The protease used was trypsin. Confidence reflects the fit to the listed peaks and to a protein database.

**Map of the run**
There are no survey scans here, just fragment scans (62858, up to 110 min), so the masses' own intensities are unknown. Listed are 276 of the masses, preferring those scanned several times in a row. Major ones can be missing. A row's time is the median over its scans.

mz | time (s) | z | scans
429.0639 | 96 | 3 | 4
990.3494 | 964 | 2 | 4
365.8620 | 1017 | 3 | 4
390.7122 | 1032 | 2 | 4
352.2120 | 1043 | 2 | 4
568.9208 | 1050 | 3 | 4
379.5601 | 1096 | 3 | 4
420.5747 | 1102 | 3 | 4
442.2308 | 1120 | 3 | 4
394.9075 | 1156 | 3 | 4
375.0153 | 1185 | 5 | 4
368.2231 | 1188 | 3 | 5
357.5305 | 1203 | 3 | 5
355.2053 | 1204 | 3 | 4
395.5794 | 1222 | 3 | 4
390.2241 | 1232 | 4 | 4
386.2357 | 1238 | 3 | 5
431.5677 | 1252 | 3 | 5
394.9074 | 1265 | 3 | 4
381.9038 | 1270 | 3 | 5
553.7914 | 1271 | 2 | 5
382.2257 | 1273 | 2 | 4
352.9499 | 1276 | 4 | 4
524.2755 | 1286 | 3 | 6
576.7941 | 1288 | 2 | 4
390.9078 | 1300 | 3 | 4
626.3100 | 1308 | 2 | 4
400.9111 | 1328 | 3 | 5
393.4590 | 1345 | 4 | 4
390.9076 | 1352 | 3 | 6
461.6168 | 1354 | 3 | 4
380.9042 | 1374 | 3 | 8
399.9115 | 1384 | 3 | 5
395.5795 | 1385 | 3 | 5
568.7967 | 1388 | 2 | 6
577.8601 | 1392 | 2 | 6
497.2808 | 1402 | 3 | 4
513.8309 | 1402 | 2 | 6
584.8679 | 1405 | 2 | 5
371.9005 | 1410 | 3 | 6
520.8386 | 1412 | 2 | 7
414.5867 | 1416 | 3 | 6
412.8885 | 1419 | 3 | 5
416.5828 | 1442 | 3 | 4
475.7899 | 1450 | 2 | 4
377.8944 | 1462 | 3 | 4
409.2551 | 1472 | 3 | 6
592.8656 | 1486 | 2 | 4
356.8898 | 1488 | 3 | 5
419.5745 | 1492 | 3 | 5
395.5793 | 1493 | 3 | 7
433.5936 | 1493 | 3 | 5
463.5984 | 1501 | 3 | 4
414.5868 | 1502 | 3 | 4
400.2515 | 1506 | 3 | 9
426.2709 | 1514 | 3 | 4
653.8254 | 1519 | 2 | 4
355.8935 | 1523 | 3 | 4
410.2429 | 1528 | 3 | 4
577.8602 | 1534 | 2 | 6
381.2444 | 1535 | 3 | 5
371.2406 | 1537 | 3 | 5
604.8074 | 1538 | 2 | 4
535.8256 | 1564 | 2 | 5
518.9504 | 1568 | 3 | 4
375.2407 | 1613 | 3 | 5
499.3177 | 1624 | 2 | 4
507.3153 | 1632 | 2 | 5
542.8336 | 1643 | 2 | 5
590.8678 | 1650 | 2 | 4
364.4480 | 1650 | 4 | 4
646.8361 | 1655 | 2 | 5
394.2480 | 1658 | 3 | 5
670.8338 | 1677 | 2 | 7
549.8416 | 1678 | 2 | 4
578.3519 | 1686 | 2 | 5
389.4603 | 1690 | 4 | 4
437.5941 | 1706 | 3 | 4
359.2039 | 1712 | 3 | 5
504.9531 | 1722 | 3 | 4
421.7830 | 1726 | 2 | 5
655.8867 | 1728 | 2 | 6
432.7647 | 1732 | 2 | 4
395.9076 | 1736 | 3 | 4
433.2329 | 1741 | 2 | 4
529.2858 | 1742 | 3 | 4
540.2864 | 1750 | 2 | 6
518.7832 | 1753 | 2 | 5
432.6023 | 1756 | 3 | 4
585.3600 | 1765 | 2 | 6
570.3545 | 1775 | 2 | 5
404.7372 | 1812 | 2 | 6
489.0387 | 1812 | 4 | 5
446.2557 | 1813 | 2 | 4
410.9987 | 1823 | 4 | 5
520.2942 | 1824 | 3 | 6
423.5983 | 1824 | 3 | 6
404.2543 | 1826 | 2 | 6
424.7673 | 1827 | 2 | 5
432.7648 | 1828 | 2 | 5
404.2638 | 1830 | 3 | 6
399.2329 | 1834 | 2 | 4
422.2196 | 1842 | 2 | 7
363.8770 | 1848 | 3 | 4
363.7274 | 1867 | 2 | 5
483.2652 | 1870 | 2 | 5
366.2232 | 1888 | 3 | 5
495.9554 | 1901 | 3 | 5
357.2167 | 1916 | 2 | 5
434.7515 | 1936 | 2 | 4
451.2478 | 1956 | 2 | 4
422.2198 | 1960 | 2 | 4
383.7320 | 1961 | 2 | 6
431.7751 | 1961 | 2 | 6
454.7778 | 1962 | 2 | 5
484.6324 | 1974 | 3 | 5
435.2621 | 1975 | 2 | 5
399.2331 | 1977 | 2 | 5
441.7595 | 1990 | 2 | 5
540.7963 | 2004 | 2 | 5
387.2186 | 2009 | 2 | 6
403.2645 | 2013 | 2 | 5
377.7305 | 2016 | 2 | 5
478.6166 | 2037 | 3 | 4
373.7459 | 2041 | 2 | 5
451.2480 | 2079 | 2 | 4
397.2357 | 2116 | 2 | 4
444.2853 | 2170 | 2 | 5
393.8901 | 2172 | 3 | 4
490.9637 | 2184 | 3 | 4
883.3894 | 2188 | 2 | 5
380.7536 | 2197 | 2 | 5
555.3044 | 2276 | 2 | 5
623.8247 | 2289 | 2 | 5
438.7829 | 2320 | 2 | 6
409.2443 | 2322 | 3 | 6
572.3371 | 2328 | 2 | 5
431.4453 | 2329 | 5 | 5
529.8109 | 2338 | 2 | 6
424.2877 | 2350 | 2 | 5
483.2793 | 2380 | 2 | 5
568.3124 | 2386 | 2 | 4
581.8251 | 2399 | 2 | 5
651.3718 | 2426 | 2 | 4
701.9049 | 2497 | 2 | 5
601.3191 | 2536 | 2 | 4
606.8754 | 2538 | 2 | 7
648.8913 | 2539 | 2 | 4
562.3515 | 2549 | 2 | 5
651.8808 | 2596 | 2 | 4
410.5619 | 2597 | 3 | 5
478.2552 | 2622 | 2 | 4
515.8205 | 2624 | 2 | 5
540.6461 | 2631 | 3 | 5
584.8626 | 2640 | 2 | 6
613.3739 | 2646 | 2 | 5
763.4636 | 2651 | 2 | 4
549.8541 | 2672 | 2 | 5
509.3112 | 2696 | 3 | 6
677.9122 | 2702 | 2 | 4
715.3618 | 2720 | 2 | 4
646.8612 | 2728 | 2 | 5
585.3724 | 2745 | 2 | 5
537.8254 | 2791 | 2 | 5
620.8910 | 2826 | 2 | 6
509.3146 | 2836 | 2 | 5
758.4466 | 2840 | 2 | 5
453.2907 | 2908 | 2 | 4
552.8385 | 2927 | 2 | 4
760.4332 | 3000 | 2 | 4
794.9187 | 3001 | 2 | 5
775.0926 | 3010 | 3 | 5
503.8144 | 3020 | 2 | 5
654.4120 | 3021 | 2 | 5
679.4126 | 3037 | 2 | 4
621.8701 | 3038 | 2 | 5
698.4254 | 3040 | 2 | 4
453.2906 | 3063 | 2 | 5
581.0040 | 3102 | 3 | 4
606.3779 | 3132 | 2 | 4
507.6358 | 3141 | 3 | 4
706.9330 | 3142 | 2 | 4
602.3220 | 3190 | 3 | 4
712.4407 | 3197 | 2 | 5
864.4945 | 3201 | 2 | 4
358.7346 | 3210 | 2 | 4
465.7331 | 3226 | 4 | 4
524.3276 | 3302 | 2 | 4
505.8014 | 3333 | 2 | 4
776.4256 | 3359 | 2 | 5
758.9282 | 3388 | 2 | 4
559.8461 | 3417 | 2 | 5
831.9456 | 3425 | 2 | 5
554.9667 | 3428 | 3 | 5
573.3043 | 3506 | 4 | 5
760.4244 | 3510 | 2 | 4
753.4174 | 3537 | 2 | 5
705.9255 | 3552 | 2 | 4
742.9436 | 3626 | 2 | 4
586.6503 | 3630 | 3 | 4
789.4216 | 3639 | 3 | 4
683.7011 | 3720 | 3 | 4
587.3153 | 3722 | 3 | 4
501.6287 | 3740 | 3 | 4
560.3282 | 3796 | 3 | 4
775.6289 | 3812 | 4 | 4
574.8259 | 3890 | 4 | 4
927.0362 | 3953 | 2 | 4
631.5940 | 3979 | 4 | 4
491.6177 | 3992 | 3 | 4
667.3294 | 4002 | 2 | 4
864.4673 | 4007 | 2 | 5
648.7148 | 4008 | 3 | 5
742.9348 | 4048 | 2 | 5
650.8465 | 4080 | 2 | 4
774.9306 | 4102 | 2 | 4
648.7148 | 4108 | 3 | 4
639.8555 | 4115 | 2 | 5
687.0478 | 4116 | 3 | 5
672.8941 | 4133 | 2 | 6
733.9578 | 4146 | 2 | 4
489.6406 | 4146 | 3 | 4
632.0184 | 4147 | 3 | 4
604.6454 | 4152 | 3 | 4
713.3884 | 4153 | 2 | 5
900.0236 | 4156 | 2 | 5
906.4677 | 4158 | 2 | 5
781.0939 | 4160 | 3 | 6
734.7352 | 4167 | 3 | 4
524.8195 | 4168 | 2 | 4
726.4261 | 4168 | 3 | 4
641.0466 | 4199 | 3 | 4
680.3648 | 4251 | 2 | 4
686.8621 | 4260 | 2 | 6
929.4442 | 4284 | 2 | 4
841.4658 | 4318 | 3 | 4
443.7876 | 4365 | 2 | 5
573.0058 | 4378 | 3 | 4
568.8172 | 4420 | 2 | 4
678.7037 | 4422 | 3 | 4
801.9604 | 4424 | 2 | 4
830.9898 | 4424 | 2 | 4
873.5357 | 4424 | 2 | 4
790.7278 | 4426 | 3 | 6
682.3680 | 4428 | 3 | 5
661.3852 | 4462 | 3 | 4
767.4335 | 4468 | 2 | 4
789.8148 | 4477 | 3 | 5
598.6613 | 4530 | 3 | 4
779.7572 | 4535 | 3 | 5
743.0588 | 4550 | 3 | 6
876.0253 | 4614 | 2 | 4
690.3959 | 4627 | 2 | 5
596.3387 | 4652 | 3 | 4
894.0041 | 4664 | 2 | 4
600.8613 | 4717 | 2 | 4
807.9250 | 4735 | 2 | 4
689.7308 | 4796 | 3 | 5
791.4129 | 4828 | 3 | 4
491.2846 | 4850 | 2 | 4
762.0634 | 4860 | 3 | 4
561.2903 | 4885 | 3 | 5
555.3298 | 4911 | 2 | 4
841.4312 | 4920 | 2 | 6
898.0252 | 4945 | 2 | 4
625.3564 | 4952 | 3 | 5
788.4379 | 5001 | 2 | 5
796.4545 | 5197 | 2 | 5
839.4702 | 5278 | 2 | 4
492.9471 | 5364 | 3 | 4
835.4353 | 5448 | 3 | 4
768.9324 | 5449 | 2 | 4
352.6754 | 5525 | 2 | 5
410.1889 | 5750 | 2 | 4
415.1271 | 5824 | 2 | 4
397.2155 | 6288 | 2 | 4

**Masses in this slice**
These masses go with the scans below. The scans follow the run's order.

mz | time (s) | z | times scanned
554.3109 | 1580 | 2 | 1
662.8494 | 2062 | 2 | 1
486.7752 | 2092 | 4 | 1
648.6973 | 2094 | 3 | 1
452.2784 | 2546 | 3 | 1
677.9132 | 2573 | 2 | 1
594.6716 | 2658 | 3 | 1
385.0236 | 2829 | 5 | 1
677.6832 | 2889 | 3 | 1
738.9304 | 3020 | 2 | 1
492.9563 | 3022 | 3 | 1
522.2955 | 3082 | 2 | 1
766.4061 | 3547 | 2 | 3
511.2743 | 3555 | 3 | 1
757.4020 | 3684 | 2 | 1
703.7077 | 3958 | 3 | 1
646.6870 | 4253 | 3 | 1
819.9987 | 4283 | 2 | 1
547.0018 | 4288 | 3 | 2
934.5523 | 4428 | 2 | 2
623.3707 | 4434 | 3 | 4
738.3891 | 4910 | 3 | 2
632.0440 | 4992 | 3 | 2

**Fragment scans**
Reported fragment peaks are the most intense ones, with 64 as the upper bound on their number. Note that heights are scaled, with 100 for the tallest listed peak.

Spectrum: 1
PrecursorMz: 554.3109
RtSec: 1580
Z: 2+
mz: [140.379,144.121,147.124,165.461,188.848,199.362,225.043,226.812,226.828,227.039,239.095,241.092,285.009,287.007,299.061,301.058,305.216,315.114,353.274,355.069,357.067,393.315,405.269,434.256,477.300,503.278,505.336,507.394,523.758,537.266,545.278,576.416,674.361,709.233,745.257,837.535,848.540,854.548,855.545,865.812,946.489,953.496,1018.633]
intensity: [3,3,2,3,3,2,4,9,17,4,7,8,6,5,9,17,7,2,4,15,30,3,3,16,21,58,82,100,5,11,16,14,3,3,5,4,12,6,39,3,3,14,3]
Rank 1: not identified

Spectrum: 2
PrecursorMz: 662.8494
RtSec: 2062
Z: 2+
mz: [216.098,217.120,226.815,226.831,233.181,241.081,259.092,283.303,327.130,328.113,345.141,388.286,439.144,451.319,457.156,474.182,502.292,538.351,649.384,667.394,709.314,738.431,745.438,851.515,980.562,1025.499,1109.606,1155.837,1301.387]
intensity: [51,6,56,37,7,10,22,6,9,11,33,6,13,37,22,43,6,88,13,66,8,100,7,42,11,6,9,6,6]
Rank 1: SQEEIAESK(tmtpro)
ID confidence: secure, 99%
Peak annotations: y4 738.43 | y2 538.35 | y3 667.39 | b2 216.10 | b4 474.18 | y5 851.52 | y1 451.32 | b3 345.14 | int(EE) 259.09 | b4-NH3 457.16 | y3-H2O 649.38 | y6 980.56 | b3-NH3 328.11 | int(EE-H2O) 241.08 | b3-H2O 327.13 | y7 1109.61

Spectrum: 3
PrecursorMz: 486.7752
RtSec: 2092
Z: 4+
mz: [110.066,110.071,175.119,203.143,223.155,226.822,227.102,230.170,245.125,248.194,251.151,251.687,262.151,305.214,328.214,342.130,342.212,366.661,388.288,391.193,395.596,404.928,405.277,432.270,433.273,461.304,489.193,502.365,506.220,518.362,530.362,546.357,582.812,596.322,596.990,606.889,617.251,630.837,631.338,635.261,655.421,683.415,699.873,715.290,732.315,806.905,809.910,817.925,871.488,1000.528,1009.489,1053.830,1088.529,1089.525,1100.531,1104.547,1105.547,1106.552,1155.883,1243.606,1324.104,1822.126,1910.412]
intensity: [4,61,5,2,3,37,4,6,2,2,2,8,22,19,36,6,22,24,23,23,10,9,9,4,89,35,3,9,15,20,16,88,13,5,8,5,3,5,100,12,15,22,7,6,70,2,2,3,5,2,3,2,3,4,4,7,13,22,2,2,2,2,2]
Rank 1: (tmtpro)-QLHPK(tmtpro)PEDESR
ID confidence: secure, 99%
Peak annotations: y8^2+ 631.34 | b1 433.27 | b2 546.36 | y6 732.32 | imm H 110.07 | y6^2+ 366.66 | y3 391.19 | y2 262.15 | b3 683.42 | b3^2+ 342.21 | a2 518.36 | cleaved tag 305.21 | int(PK(tmtpro)) 530.36 | b6^2+ 655.42 | y4 506.22 | y7^2+ 582.81 | y5 635.26 | int(PK(tmtpro)-CO) 502.37 | b5^3+ 404.93 | a1 405.28 | y9^2+ 699.87 | y6-NH3 715.29 | int(PED) 342.13 | y1 175.12 | int(PK(tmtpro)PED) 871.49 | b5^2+ 606.89 | int(PE) 227.10 | y4-NH3 489.19 | int(LH-CO) 223.16 | y5-H2O 617.25 | int(PK(tmtpro)PEDE) 1000.53 | y2-NH3 245.13 | int(LH) 251.15

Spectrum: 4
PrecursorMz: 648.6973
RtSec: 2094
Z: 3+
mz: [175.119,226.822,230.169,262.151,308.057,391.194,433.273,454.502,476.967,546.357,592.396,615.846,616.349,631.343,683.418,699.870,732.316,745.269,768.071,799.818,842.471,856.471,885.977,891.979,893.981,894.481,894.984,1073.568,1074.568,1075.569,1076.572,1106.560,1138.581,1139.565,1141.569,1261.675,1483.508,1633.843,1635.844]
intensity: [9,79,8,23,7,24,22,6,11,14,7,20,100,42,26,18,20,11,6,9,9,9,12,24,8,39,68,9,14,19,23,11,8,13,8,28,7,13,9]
The same neutral mass as scan 3, in a different charge state and at about the same time. The peaks in common include scan 3's b2, b3, y1, y2, y3, y6, y8^2+ and y9^2+.
Rank 1: (tmtpro)-QLHPK(tmtpro)PEDESR
ID confidence: secure, 99%
Peak annotations: y8^2+ 631.34 | y8 1261.68 | b3 683.42 | y3 391.19 | y2 262.15 | b1 433.27 | y6 732.32 | y9^2+ 699.87 | b2 546.36 | y1 175.12

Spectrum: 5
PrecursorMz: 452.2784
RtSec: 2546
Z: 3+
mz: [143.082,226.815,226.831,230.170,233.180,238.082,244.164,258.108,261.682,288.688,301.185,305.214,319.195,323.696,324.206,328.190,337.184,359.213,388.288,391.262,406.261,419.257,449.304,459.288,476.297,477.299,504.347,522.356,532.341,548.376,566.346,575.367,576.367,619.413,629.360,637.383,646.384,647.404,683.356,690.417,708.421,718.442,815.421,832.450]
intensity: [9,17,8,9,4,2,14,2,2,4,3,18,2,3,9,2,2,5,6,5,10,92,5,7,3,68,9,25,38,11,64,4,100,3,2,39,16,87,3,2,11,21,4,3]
Rank 1: (tmtpro)-TAVAAADK(tmtpro)
ID confidence: secure, 99%
Peak annotations: b3 576.37 | b4 647.40 | b2 477.30 | y2 566.35 | y3 637.38 | b5 718.44 | cleaved tag 305.21 | y4 708.42 | a3 548.38 | b1 406.26 | int(AA) 143.08 | b2-H2O 459.29 | a2 449.30 | a4 619.41 | int(AAD) 258.11 | y3^2+ 319.20 | y4-H2O 690.42

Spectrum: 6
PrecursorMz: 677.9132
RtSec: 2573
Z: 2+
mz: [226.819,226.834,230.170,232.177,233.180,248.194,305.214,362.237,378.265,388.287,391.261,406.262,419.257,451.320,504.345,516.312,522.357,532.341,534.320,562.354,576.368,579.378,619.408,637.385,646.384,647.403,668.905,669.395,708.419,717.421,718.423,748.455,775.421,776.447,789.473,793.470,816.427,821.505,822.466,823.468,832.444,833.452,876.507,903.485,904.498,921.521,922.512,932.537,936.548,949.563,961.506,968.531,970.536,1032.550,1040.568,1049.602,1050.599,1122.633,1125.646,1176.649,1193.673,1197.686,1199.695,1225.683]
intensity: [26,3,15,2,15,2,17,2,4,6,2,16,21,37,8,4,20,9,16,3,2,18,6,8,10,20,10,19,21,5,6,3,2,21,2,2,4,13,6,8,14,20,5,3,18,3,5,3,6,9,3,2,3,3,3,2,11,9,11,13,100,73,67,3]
The same neutral mass as scan 5, at another charge and at about the same time. The peaks in common include scan 5's b1, b3, b4, y3 and y4.
Rank 1: (tmtpro)-TAVAAADK(tmtpro)
ID confidence: probable, 95%
Peak annotations: y1 451.32 | y4 708.42 | b4 647.40 | parent-NH3^2+ 669.40 | b7 904.50 | cleaved tag 305.21 | b1 406.26 | parent-H2O^2+ 668.91 | y7 949.56 | y3 637.39 | a4 619.41 | a7 876.51 | a1 378.27 | y7-NH3 932.54 | b3 576.37 | b6 789.47
Likely co-fragmented peptide: (tmtpro)-NINADAK(tmtpro) (2+, m/z 677.40): y2 522.36 | b2 532.34 | b3 646.38 | b4 717.42 | y5 822.47 | b5 832.44 | b6 903.49

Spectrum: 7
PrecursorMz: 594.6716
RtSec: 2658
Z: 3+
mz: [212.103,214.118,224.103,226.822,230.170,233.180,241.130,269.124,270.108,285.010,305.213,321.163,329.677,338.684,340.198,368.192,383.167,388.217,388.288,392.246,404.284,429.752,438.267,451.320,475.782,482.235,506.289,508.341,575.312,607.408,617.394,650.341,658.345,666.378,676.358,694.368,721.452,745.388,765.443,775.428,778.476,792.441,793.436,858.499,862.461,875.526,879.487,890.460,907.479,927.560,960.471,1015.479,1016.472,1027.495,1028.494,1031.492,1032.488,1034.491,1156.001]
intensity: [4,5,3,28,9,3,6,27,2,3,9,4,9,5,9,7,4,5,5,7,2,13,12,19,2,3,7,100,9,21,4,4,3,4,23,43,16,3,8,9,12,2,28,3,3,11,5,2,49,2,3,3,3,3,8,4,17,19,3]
Rank 1: (tmtpro)-SNSTVNPGNVGK(tmtpro)
ID confidence: secure, 99%
Peak annotations: y2 508.34 | b6 907.48 | b4 694.37 | b5 793.44 | int(NPG) 269.12 | b4-H2O 676.36 | y3 607.41 | y1 451.32 | y4 721.45 | y6-NH3^2+ 429.75 | y5 778.48 | y6^2+ 438.27 | y6 875.53 | b3-H2O 575.31 | b5-H2O 775.43 | cleaved tag 305.21 | a5 765.44 | b2 506.29 | int(VNPG) 368.19 | b1 392.25 | a6 879.49 | int(VN) 214.12 | a4 666.38 | int(NPGN) 383.17 | int(NP) 212.10 | y6-NH3 858.50 | b6-NH3 890.46

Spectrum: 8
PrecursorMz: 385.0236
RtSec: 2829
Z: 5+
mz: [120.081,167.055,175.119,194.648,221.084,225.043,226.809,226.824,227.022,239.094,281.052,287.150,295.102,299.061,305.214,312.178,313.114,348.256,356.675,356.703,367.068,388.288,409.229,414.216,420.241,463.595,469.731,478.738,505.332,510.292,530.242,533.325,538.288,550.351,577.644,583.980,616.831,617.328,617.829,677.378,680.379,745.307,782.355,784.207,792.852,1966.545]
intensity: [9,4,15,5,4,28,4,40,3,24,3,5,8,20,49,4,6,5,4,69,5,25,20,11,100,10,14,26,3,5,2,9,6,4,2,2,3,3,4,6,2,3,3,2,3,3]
Rank 1: (tmtpro)-DIK(tmtpro)EDFRPHR
ID confidence: secure, 99%
Peak annotations: b1 420.24 | y5^2+ 356.70 | cleaved tag 305.21 | y7^2+ 478.74 | y3 409.23 | y1 175.12 | y7-H2O^2+ 469.73 | y6^2+ 414.22 | y8^3+ 463.60 | b2 533.33 | imm F 120.08 | int(FRPH) 538.29 | int(K(tmtpro)ED) 677.38 | y2 312.18 | a2 505.33

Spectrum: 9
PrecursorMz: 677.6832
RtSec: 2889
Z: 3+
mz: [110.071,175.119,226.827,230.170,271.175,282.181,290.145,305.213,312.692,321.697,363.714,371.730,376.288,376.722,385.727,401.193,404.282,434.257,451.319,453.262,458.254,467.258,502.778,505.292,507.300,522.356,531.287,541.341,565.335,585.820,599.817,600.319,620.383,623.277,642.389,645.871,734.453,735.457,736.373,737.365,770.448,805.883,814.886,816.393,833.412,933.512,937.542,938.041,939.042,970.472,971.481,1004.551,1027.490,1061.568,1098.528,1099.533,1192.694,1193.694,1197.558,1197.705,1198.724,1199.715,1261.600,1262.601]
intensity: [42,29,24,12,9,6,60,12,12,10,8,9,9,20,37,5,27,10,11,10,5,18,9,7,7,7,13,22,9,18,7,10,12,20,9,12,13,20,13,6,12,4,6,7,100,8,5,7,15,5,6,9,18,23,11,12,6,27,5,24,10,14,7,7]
Rank 1: (tmtpro)-VHTQYAGHPIAFDDR
ID confidence: secure, 99%
Peak annotations: y7 833.41 | y2 290.15 | imm H 110.07 | b4^2+ 385.73 | y1 175.12 | b1 404.28 | b7 1061.57 | b2 541.34 | y5 623.28 | b4-H2O^2+ 376.72 | b5^2+ 467.26 | y9 1027.49 | b7^2+ 531.29 | y10 isotope 1099.53 | b4 770.45 | b3-H2O^2+ 312.69 | cleaved tag 305.21 | y10 1098.53 | b8^2+ isotope 600.32 | b3^2+ 321.70 | b6 1004.55 | b2^2+ 271.18 | b3 642.39 | b6^2+ 502.78 | a1 376.29 | b5 933.51 | y11 isotope 1262.60 | b8^2+ 599.82 | y7-NH3 816.39 | y11 1261.60 | y8 isotope 971.48 | int(PIA) 282.18 | y8 970.47 | b5-H2O^2+ 458.25

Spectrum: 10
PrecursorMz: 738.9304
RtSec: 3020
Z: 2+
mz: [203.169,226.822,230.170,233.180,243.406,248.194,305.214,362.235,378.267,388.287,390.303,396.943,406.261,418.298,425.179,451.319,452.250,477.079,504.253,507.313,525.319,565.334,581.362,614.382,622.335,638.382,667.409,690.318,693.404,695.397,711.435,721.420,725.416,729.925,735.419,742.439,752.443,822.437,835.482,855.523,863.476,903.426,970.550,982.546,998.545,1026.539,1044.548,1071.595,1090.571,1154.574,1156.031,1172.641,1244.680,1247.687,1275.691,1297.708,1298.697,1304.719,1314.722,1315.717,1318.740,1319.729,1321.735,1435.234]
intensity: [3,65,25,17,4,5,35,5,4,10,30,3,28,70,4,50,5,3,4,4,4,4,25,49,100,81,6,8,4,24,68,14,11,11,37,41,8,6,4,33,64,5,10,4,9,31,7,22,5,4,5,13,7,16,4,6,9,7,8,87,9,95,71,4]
Rank 1: (tmtpro)-TTDIQYK(tmtpro)
ID confidence: secure, 99%
Peak annotations: b3 622.34 | b5 863.48 | y1 451.32 | y2 614.38 | y3 742.44 | b4 735.42 | cleaved tag 305.21 | y4 855.52 | b6 1026.54 | b1 406.26 | y6 1071.60 | y3-NH3 725.42 | parent-H2O^2+ 729.93 | y5 970.55 | a6 998.55 | b2 507.31 | a5 835.48 | a1 378.27

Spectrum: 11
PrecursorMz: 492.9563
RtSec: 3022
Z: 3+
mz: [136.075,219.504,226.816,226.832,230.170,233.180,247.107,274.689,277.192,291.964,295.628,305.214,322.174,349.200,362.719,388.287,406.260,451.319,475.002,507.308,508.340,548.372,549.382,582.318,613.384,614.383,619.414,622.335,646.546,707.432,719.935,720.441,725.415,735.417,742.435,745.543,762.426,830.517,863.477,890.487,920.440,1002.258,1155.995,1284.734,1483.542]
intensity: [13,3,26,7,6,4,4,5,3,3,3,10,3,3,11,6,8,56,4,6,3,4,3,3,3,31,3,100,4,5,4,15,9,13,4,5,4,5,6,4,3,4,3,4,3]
Same neutral mass as scan 10, at another charge and at about the same time. Shared peaks include that scan's b1, b2, b3, b4, b5, y1, y2 and y3.
Rank 1: (tmtpro)-TTDIQYK(tmtpro)
ID confidence: secure, 99%
Peak annotations: b3 622.34 | y1 451.32 | y2 614.38 | imm Y 136.08 | b4 735.42 | cleaved tag 305.21 | y3-NH3 725.42 | b1 406.26 | b5 863.48 | b2 507.31 | y3 742.44

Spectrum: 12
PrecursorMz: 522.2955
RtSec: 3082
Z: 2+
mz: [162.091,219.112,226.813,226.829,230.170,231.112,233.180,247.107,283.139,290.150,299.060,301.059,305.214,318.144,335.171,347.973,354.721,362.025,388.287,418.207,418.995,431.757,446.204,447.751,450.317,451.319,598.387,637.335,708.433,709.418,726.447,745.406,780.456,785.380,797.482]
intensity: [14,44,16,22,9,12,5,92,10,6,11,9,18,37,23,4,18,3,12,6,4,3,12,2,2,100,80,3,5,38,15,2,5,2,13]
Rank 1: none found

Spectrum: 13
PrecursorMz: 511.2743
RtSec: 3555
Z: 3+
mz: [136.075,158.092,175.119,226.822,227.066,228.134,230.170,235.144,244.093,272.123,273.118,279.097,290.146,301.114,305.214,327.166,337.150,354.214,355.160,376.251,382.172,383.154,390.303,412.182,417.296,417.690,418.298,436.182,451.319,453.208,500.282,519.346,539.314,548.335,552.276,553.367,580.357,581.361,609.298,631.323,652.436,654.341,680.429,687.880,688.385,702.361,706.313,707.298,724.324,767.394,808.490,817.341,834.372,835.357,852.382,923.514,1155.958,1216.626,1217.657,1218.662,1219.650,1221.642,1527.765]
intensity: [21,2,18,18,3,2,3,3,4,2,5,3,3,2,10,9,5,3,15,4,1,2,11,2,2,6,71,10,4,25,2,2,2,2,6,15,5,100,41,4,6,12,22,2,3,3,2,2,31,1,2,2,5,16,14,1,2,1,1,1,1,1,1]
Rank 1: (tmtpro)-LYVQDGVYDR
ID confidence: secure, 99%
Peak annotations: b2 581.36 | b1 418.30 | y5 609.30 | y6 724.32 | y3 453.21 | b3 680.43 | imm Y 136.08 | y1 175.12 | y7-NH3 835.36 | a2 553.37 | y7 852.38 | a1 390.30 | cleaved tag 305.21 | y3-NH3 436.18 | a3 652.44 | y7-H2O^2+ 417.69 | y4 552.28 | y7-H2O 834.37 | y2-NH3 273.12 | int(QD) 244.09 | y2 290.15 | int(YD) 279.10 | y1-NH3 158.09 | y6-H2O 706.31 | int(DGV) 272.12 | y6-NH3 707.30 | int(VQ) 228.13 | b4 808.49 | int(QDG) 301.11 | b5 923.51

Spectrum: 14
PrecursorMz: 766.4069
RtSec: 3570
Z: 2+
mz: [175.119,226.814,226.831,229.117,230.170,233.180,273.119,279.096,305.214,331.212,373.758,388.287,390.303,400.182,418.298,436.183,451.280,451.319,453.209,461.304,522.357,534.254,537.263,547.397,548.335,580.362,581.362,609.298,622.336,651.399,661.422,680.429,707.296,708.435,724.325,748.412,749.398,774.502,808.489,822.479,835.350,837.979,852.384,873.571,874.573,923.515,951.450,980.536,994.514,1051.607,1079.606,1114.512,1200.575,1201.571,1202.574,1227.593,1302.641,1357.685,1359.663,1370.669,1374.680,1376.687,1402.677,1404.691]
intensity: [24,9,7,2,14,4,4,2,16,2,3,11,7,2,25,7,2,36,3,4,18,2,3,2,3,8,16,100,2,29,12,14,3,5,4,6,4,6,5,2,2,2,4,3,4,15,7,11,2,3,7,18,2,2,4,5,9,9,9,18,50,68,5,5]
Same neutral mass as scan 13, at another charge and at about the same time. The peaks in common include that scan's b3, b4, b5, y1, y3, y5, y6 and y7.
Rank 1: (tmtpro)-LYVQDGVYDR
ID confidence: secure, 99%
Peak annotations: y5 609.30 | b1 418.30 | y1 175.12 | y9 1114.51 | b2 581.36 | cleaved tag 305.21 | b5 923.52 | b3 680.43 | b6 980.54 | b9 1357.69 | a1 390.30 | y3-NH3 436.18 | b7 1079.61 | y8 951.45 | b4 808.49 | y2-NH3 273.12 | y6 724.33 | y7 852.38 | y3 453.21 | y6-NH3 707.30 | a7 1051.61 | y7-NH3 835.35 | int(YD) 279.10 | int(VQDG) 400.18

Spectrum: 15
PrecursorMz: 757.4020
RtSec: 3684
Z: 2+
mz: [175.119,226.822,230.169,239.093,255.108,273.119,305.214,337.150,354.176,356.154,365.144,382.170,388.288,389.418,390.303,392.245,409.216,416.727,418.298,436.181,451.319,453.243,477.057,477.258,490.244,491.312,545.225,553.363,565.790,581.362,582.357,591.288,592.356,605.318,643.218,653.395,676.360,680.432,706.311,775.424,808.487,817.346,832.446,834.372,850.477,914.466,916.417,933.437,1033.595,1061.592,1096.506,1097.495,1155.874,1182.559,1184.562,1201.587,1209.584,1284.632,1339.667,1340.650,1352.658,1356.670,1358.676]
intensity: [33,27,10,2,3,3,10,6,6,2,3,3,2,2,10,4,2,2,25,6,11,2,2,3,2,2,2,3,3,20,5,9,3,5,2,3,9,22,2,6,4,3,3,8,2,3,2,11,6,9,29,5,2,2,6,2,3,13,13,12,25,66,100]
Rank 1: (tmtpro)-LYVQD(-h2o)GVYDR
ID confidence: uncertain, 40%
Close rivals: (tmtpro)-LYVQDGVYD(-h2o)R (outside chance, 5%)
The peaks do not settle the modification site.
Peak annotations, taking the likeliest candidate: y1 175.12 | y9 1096.51 | b1 418.30 | b3 680.43 | b2 581.36 | b9 1339.67 | y8 933.44 | a1 390.30 | cleaved tag 305.21 | b7 1061.59 | y5-H2O 591.29 | y7 834.37 | a7 1033.60 | y3-NH3 436.18 | b4 808.49 | y7-NH3 817.35 | y2-NH3 273.12 | a2 553.36 | int(VQD(-h2o)G) 382.17 | y8-NH3 916.42 | y6 706.31

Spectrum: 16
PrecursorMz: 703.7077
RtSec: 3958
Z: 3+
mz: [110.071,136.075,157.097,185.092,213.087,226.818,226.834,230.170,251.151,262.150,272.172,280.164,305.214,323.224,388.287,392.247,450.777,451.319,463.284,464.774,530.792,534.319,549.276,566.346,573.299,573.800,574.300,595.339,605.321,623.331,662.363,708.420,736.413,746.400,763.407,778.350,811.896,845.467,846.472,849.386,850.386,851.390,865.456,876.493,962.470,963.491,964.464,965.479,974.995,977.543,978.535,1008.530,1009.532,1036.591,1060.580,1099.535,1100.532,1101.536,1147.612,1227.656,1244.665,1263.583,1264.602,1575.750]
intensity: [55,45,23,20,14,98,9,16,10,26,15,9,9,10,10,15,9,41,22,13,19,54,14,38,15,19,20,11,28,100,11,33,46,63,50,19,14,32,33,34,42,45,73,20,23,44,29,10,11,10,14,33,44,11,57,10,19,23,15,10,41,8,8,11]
Rank 1: (tmtpro)-SSGSIEPSPSITLNYPR
ID confidence: secure, 99%
Peak annotations: b4 623.33 | b6 865.46 | y9 1060.58 | y6 763.41 | b5 736.41 | imm Y 136.08 | y11 1244.67 | a5 708.42 | b4-H2O 605.32 | y10^2+ 574.30 | y7 876.49 | y9^2+ 530.79 | b1 392.25 | y10 1147.61 | y2 272.17 | y16^3+ 573.30 | y4 549.28 | y5 662.36 | a4 595.34 | cleaved tag 305.21
Likely co-fragmented peptide: (tmtpro)-SAAPDVYHLANMAAESR (3+, m/z 703.02): y2 262.15 | b2 463.28 | b3 534.32 | b5 746.40 | y7 778.35 | b6 845.47 | y8 849.39 | y9 962.47 | b7 1008.53 | y10 1099.54

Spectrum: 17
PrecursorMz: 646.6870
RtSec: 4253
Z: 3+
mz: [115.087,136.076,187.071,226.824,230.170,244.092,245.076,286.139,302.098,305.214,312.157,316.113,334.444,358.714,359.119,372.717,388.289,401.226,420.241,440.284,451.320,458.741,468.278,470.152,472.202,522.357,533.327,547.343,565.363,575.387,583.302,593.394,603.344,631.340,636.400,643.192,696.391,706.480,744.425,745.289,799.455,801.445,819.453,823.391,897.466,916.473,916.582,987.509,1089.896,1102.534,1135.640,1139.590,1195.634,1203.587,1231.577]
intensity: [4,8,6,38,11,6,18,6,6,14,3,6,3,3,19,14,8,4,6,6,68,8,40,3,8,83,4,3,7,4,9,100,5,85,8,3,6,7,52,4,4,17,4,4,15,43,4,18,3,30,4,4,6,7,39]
Rank 1: (tmtpro)-N(deam)YLSNLEYANK(tmtpro)
ID confidence: secure, 99%
Peak annotations: y1 451.32 | b5 897.47 | cleaved tag 305.21 | b2 583.30 | imm Y 136.08 | y3 636.40 | y2 565.36 | b3 696.39 | b1 420.24 | b7 1139.59

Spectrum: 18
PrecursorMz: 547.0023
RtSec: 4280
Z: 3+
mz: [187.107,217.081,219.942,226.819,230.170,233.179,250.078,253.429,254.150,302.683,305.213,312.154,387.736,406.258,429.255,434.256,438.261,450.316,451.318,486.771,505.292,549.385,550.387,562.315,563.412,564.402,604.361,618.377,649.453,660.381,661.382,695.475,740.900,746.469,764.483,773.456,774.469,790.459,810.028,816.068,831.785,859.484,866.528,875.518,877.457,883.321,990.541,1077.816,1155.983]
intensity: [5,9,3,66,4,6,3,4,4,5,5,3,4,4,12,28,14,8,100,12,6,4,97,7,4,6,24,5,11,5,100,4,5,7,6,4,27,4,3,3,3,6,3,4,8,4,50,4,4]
Rank 1: (tmtpro)-EIGGLTDVVK(tmtpro)
ID confidence: secure, 99%
Peak annotations: b4 661.38 | y1 451.32 | y2 550.39 | b7 990.54 | b1 434.26 | b5 774.47 | b3 604.36 | y3 649.45 | int(TD) 217.08 | y4-H2O 746.47 | y4 764.48 | cleaved tag 305.21 | a1 406.26 | b6 875.52

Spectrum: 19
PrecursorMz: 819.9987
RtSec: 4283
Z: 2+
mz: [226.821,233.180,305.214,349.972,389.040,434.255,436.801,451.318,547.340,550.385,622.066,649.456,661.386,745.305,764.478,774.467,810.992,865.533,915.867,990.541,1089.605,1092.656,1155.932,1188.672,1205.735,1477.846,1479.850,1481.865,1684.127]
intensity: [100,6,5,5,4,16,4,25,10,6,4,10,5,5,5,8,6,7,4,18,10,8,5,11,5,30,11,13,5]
The same neutral mass as scan 18, in a different charge state and at about the same time. Shared peaks include scan 18's b1, b4, b5, b7, y1, y2, y3 and y4.
Rank 1: (tmtpro)-EIGGLTDVVK(tmtpro)
ID confidence: secure, 99%
Peak annotations: y1 451.32 | b7 990.54 | b1 434.26 | b9 1188.67 | b2 547.34 | b8 1089.61 | y3 649.46 | y8 1092.66 | b5 774.47 | y5 865.53 | parent-H2O^2+ 810.99 | y2 550.39 | y4 764.48 | cleaved tag 305.21 | y9 1205.74 | b4 661.39

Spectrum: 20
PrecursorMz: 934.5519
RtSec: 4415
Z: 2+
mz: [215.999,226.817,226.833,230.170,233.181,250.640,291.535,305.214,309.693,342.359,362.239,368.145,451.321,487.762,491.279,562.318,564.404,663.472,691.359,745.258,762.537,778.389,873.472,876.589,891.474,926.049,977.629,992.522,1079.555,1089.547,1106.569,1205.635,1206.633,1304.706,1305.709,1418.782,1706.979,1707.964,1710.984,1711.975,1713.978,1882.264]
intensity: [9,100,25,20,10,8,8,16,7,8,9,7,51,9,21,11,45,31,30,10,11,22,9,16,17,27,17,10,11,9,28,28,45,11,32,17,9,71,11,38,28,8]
Rank 1: (tmtpro)-GEAESLTNVVLK(tmtpro)
ID confidence: secure, 99%
Peak annotations: y1 451.32 | y2 564.40 | y3 663.47 | b4 691.36 | b8 1106.57 | b9 1205.64 | parent-NH3^2+ 926.05 | b5 778.39 | b2 491.28 | b6 891.47 | y6 977.63 | y5 876.59 | cleaved tag 305.21 | b3 562.32 | y4 762.54 | b10 1304.71 | b7 992.52 | b8-NH3 1089.55 | b6-H2O 873.47 | b1 362.24

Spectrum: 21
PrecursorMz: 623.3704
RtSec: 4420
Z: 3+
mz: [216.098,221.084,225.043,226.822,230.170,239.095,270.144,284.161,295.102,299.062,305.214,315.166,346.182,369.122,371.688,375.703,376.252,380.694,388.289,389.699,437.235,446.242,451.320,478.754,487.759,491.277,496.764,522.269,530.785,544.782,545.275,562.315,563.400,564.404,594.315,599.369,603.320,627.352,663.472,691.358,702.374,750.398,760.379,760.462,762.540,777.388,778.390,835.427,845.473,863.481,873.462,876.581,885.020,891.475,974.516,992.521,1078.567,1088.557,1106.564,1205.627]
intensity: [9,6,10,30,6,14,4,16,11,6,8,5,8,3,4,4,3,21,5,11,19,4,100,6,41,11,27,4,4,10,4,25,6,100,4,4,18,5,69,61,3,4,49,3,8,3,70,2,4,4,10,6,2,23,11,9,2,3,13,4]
Same neutral mass as scan 20, at another charge and at about the same time. Shared peaks include scan 20's b7, b8, b9, y1, y2, y3, y4 and y5.
Rank 1: (tmtpro)-GEAESLTNVVLK(tmtpro)
ID confidence: secure, 99%
Peak annotations: y1 451.32 | y2 564.40 | b5 778.39 | y3 663.47 | b4 691.36 | b5-H2O 760.38 | b3 562.32 | b6 891.48 | b8 1106.56 | b7-H2O 974.52 | b2 491.28 | b6-H2O 873.46 | b7 992.52 | int(TN) 216.10 | y4 762.54 | cleaved tag 305.21 | y5 876.58 | int(TNV) 315.17 | a5 750.40 | a6 863.48 | b9 1205.63 | b8-H2O 1088.56 | a8 1078.57

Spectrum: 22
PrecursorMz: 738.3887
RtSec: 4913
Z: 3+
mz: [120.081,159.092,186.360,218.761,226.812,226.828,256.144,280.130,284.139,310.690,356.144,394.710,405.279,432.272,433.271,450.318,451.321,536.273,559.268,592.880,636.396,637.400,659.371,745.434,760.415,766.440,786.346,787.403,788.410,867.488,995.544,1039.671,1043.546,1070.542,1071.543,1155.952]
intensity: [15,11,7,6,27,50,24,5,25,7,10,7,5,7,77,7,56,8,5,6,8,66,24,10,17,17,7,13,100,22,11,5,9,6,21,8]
Rank 1: (tmtpro)-QPEEPWFQTEWK(tmtpro)
ID confidence: secure, 99%
Peak annotations: b4 788.41 | b1 433.27 | y2 637.40 | y1 451.32 | int(PW) 284.14 | int(PW-CO) 256.14 | b3 659.37 | y4 867.49 | b6 1071.54 | y3 766.44 | a4 760.42 | imm F 120.08 | y5 995.54 | imm W 159.09 | int(PEE) 356.14 | a6 1043.55 | y2-NH3^2+ 310.69 | int(PEEPWF) 786.35 | a1 405.28 | int(PWFQ) 559.27

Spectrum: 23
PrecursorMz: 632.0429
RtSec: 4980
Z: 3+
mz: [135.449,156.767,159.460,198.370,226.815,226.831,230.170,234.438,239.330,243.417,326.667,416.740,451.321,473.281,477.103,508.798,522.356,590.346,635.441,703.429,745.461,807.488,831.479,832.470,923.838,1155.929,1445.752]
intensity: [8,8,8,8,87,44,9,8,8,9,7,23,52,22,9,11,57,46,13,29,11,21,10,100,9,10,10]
Rank 1: (tmtpro)-GLDIELAAGDLAK(tmtpro)
ID confidence: secure, 99%
Peak annotations: b5 832.47 | y2 522.36 | y1 451.32 | b3 590.35 | b4 703.43 | y5 807.49 | y3 635.44

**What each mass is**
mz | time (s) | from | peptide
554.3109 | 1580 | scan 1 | no label
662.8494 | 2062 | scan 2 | SQEEIAESK(tmtpro)
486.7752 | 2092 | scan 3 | (tmtpro)-QLHPK(tmtpro)PEDESR
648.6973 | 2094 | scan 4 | (tmtpro)-QLHPK(tmtpro)PEDESR
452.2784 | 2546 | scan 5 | (tmtpro)-TAVAAADK(tmtpro)
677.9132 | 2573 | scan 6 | (tmtpro)-TAVAAADK(tmtpro)
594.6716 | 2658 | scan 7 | (tmtpro)-SNSTVNPGNVGK(tmtpro)
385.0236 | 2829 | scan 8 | (tmtpro)-DIK(tmtpro)EDFRPHR
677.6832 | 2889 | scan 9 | (tmtpro)-VHTQYAGHPIAFDDR
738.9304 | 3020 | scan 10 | (tmtpro)-TTDIQYK(tmtpro)
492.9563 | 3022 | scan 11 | (tmtpro)-TTDIQYK(tmtpro)
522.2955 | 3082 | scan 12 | no label
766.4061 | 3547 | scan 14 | (tmtpro)-LYVQDGVYDR
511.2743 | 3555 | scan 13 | (tmtpro)-LYVQDGVYDR
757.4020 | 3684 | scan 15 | (tmtpro)-LYVQD(-h2o)GVYDR (only a guess)
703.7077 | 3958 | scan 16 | (tmtpro)-SSGSIEPSPSITLNYPR
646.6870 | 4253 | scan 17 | (tmtpro)-N(deam)YLSNLEYANK(tmtpro)
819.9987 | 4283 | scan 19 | (tmtpro)-EIGGLTDVVK(tmtpro)
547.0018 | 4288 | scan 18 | (tmtpro)-EIGGLTDVVK(tmtpro)
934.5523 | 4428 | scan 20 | (tmtpro)-GEAESLTNVVLK(tmtpro)
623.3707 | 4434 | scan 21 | (tmtpro)-GEAESLTNVVLK(tmtpro)
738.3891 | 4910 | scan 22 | (tmtpro)-QPEEPWFQTEWK(tmtpro)
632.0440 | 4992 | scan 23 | (tmtpro)-GLDIELAAGDLAK(tmtpro)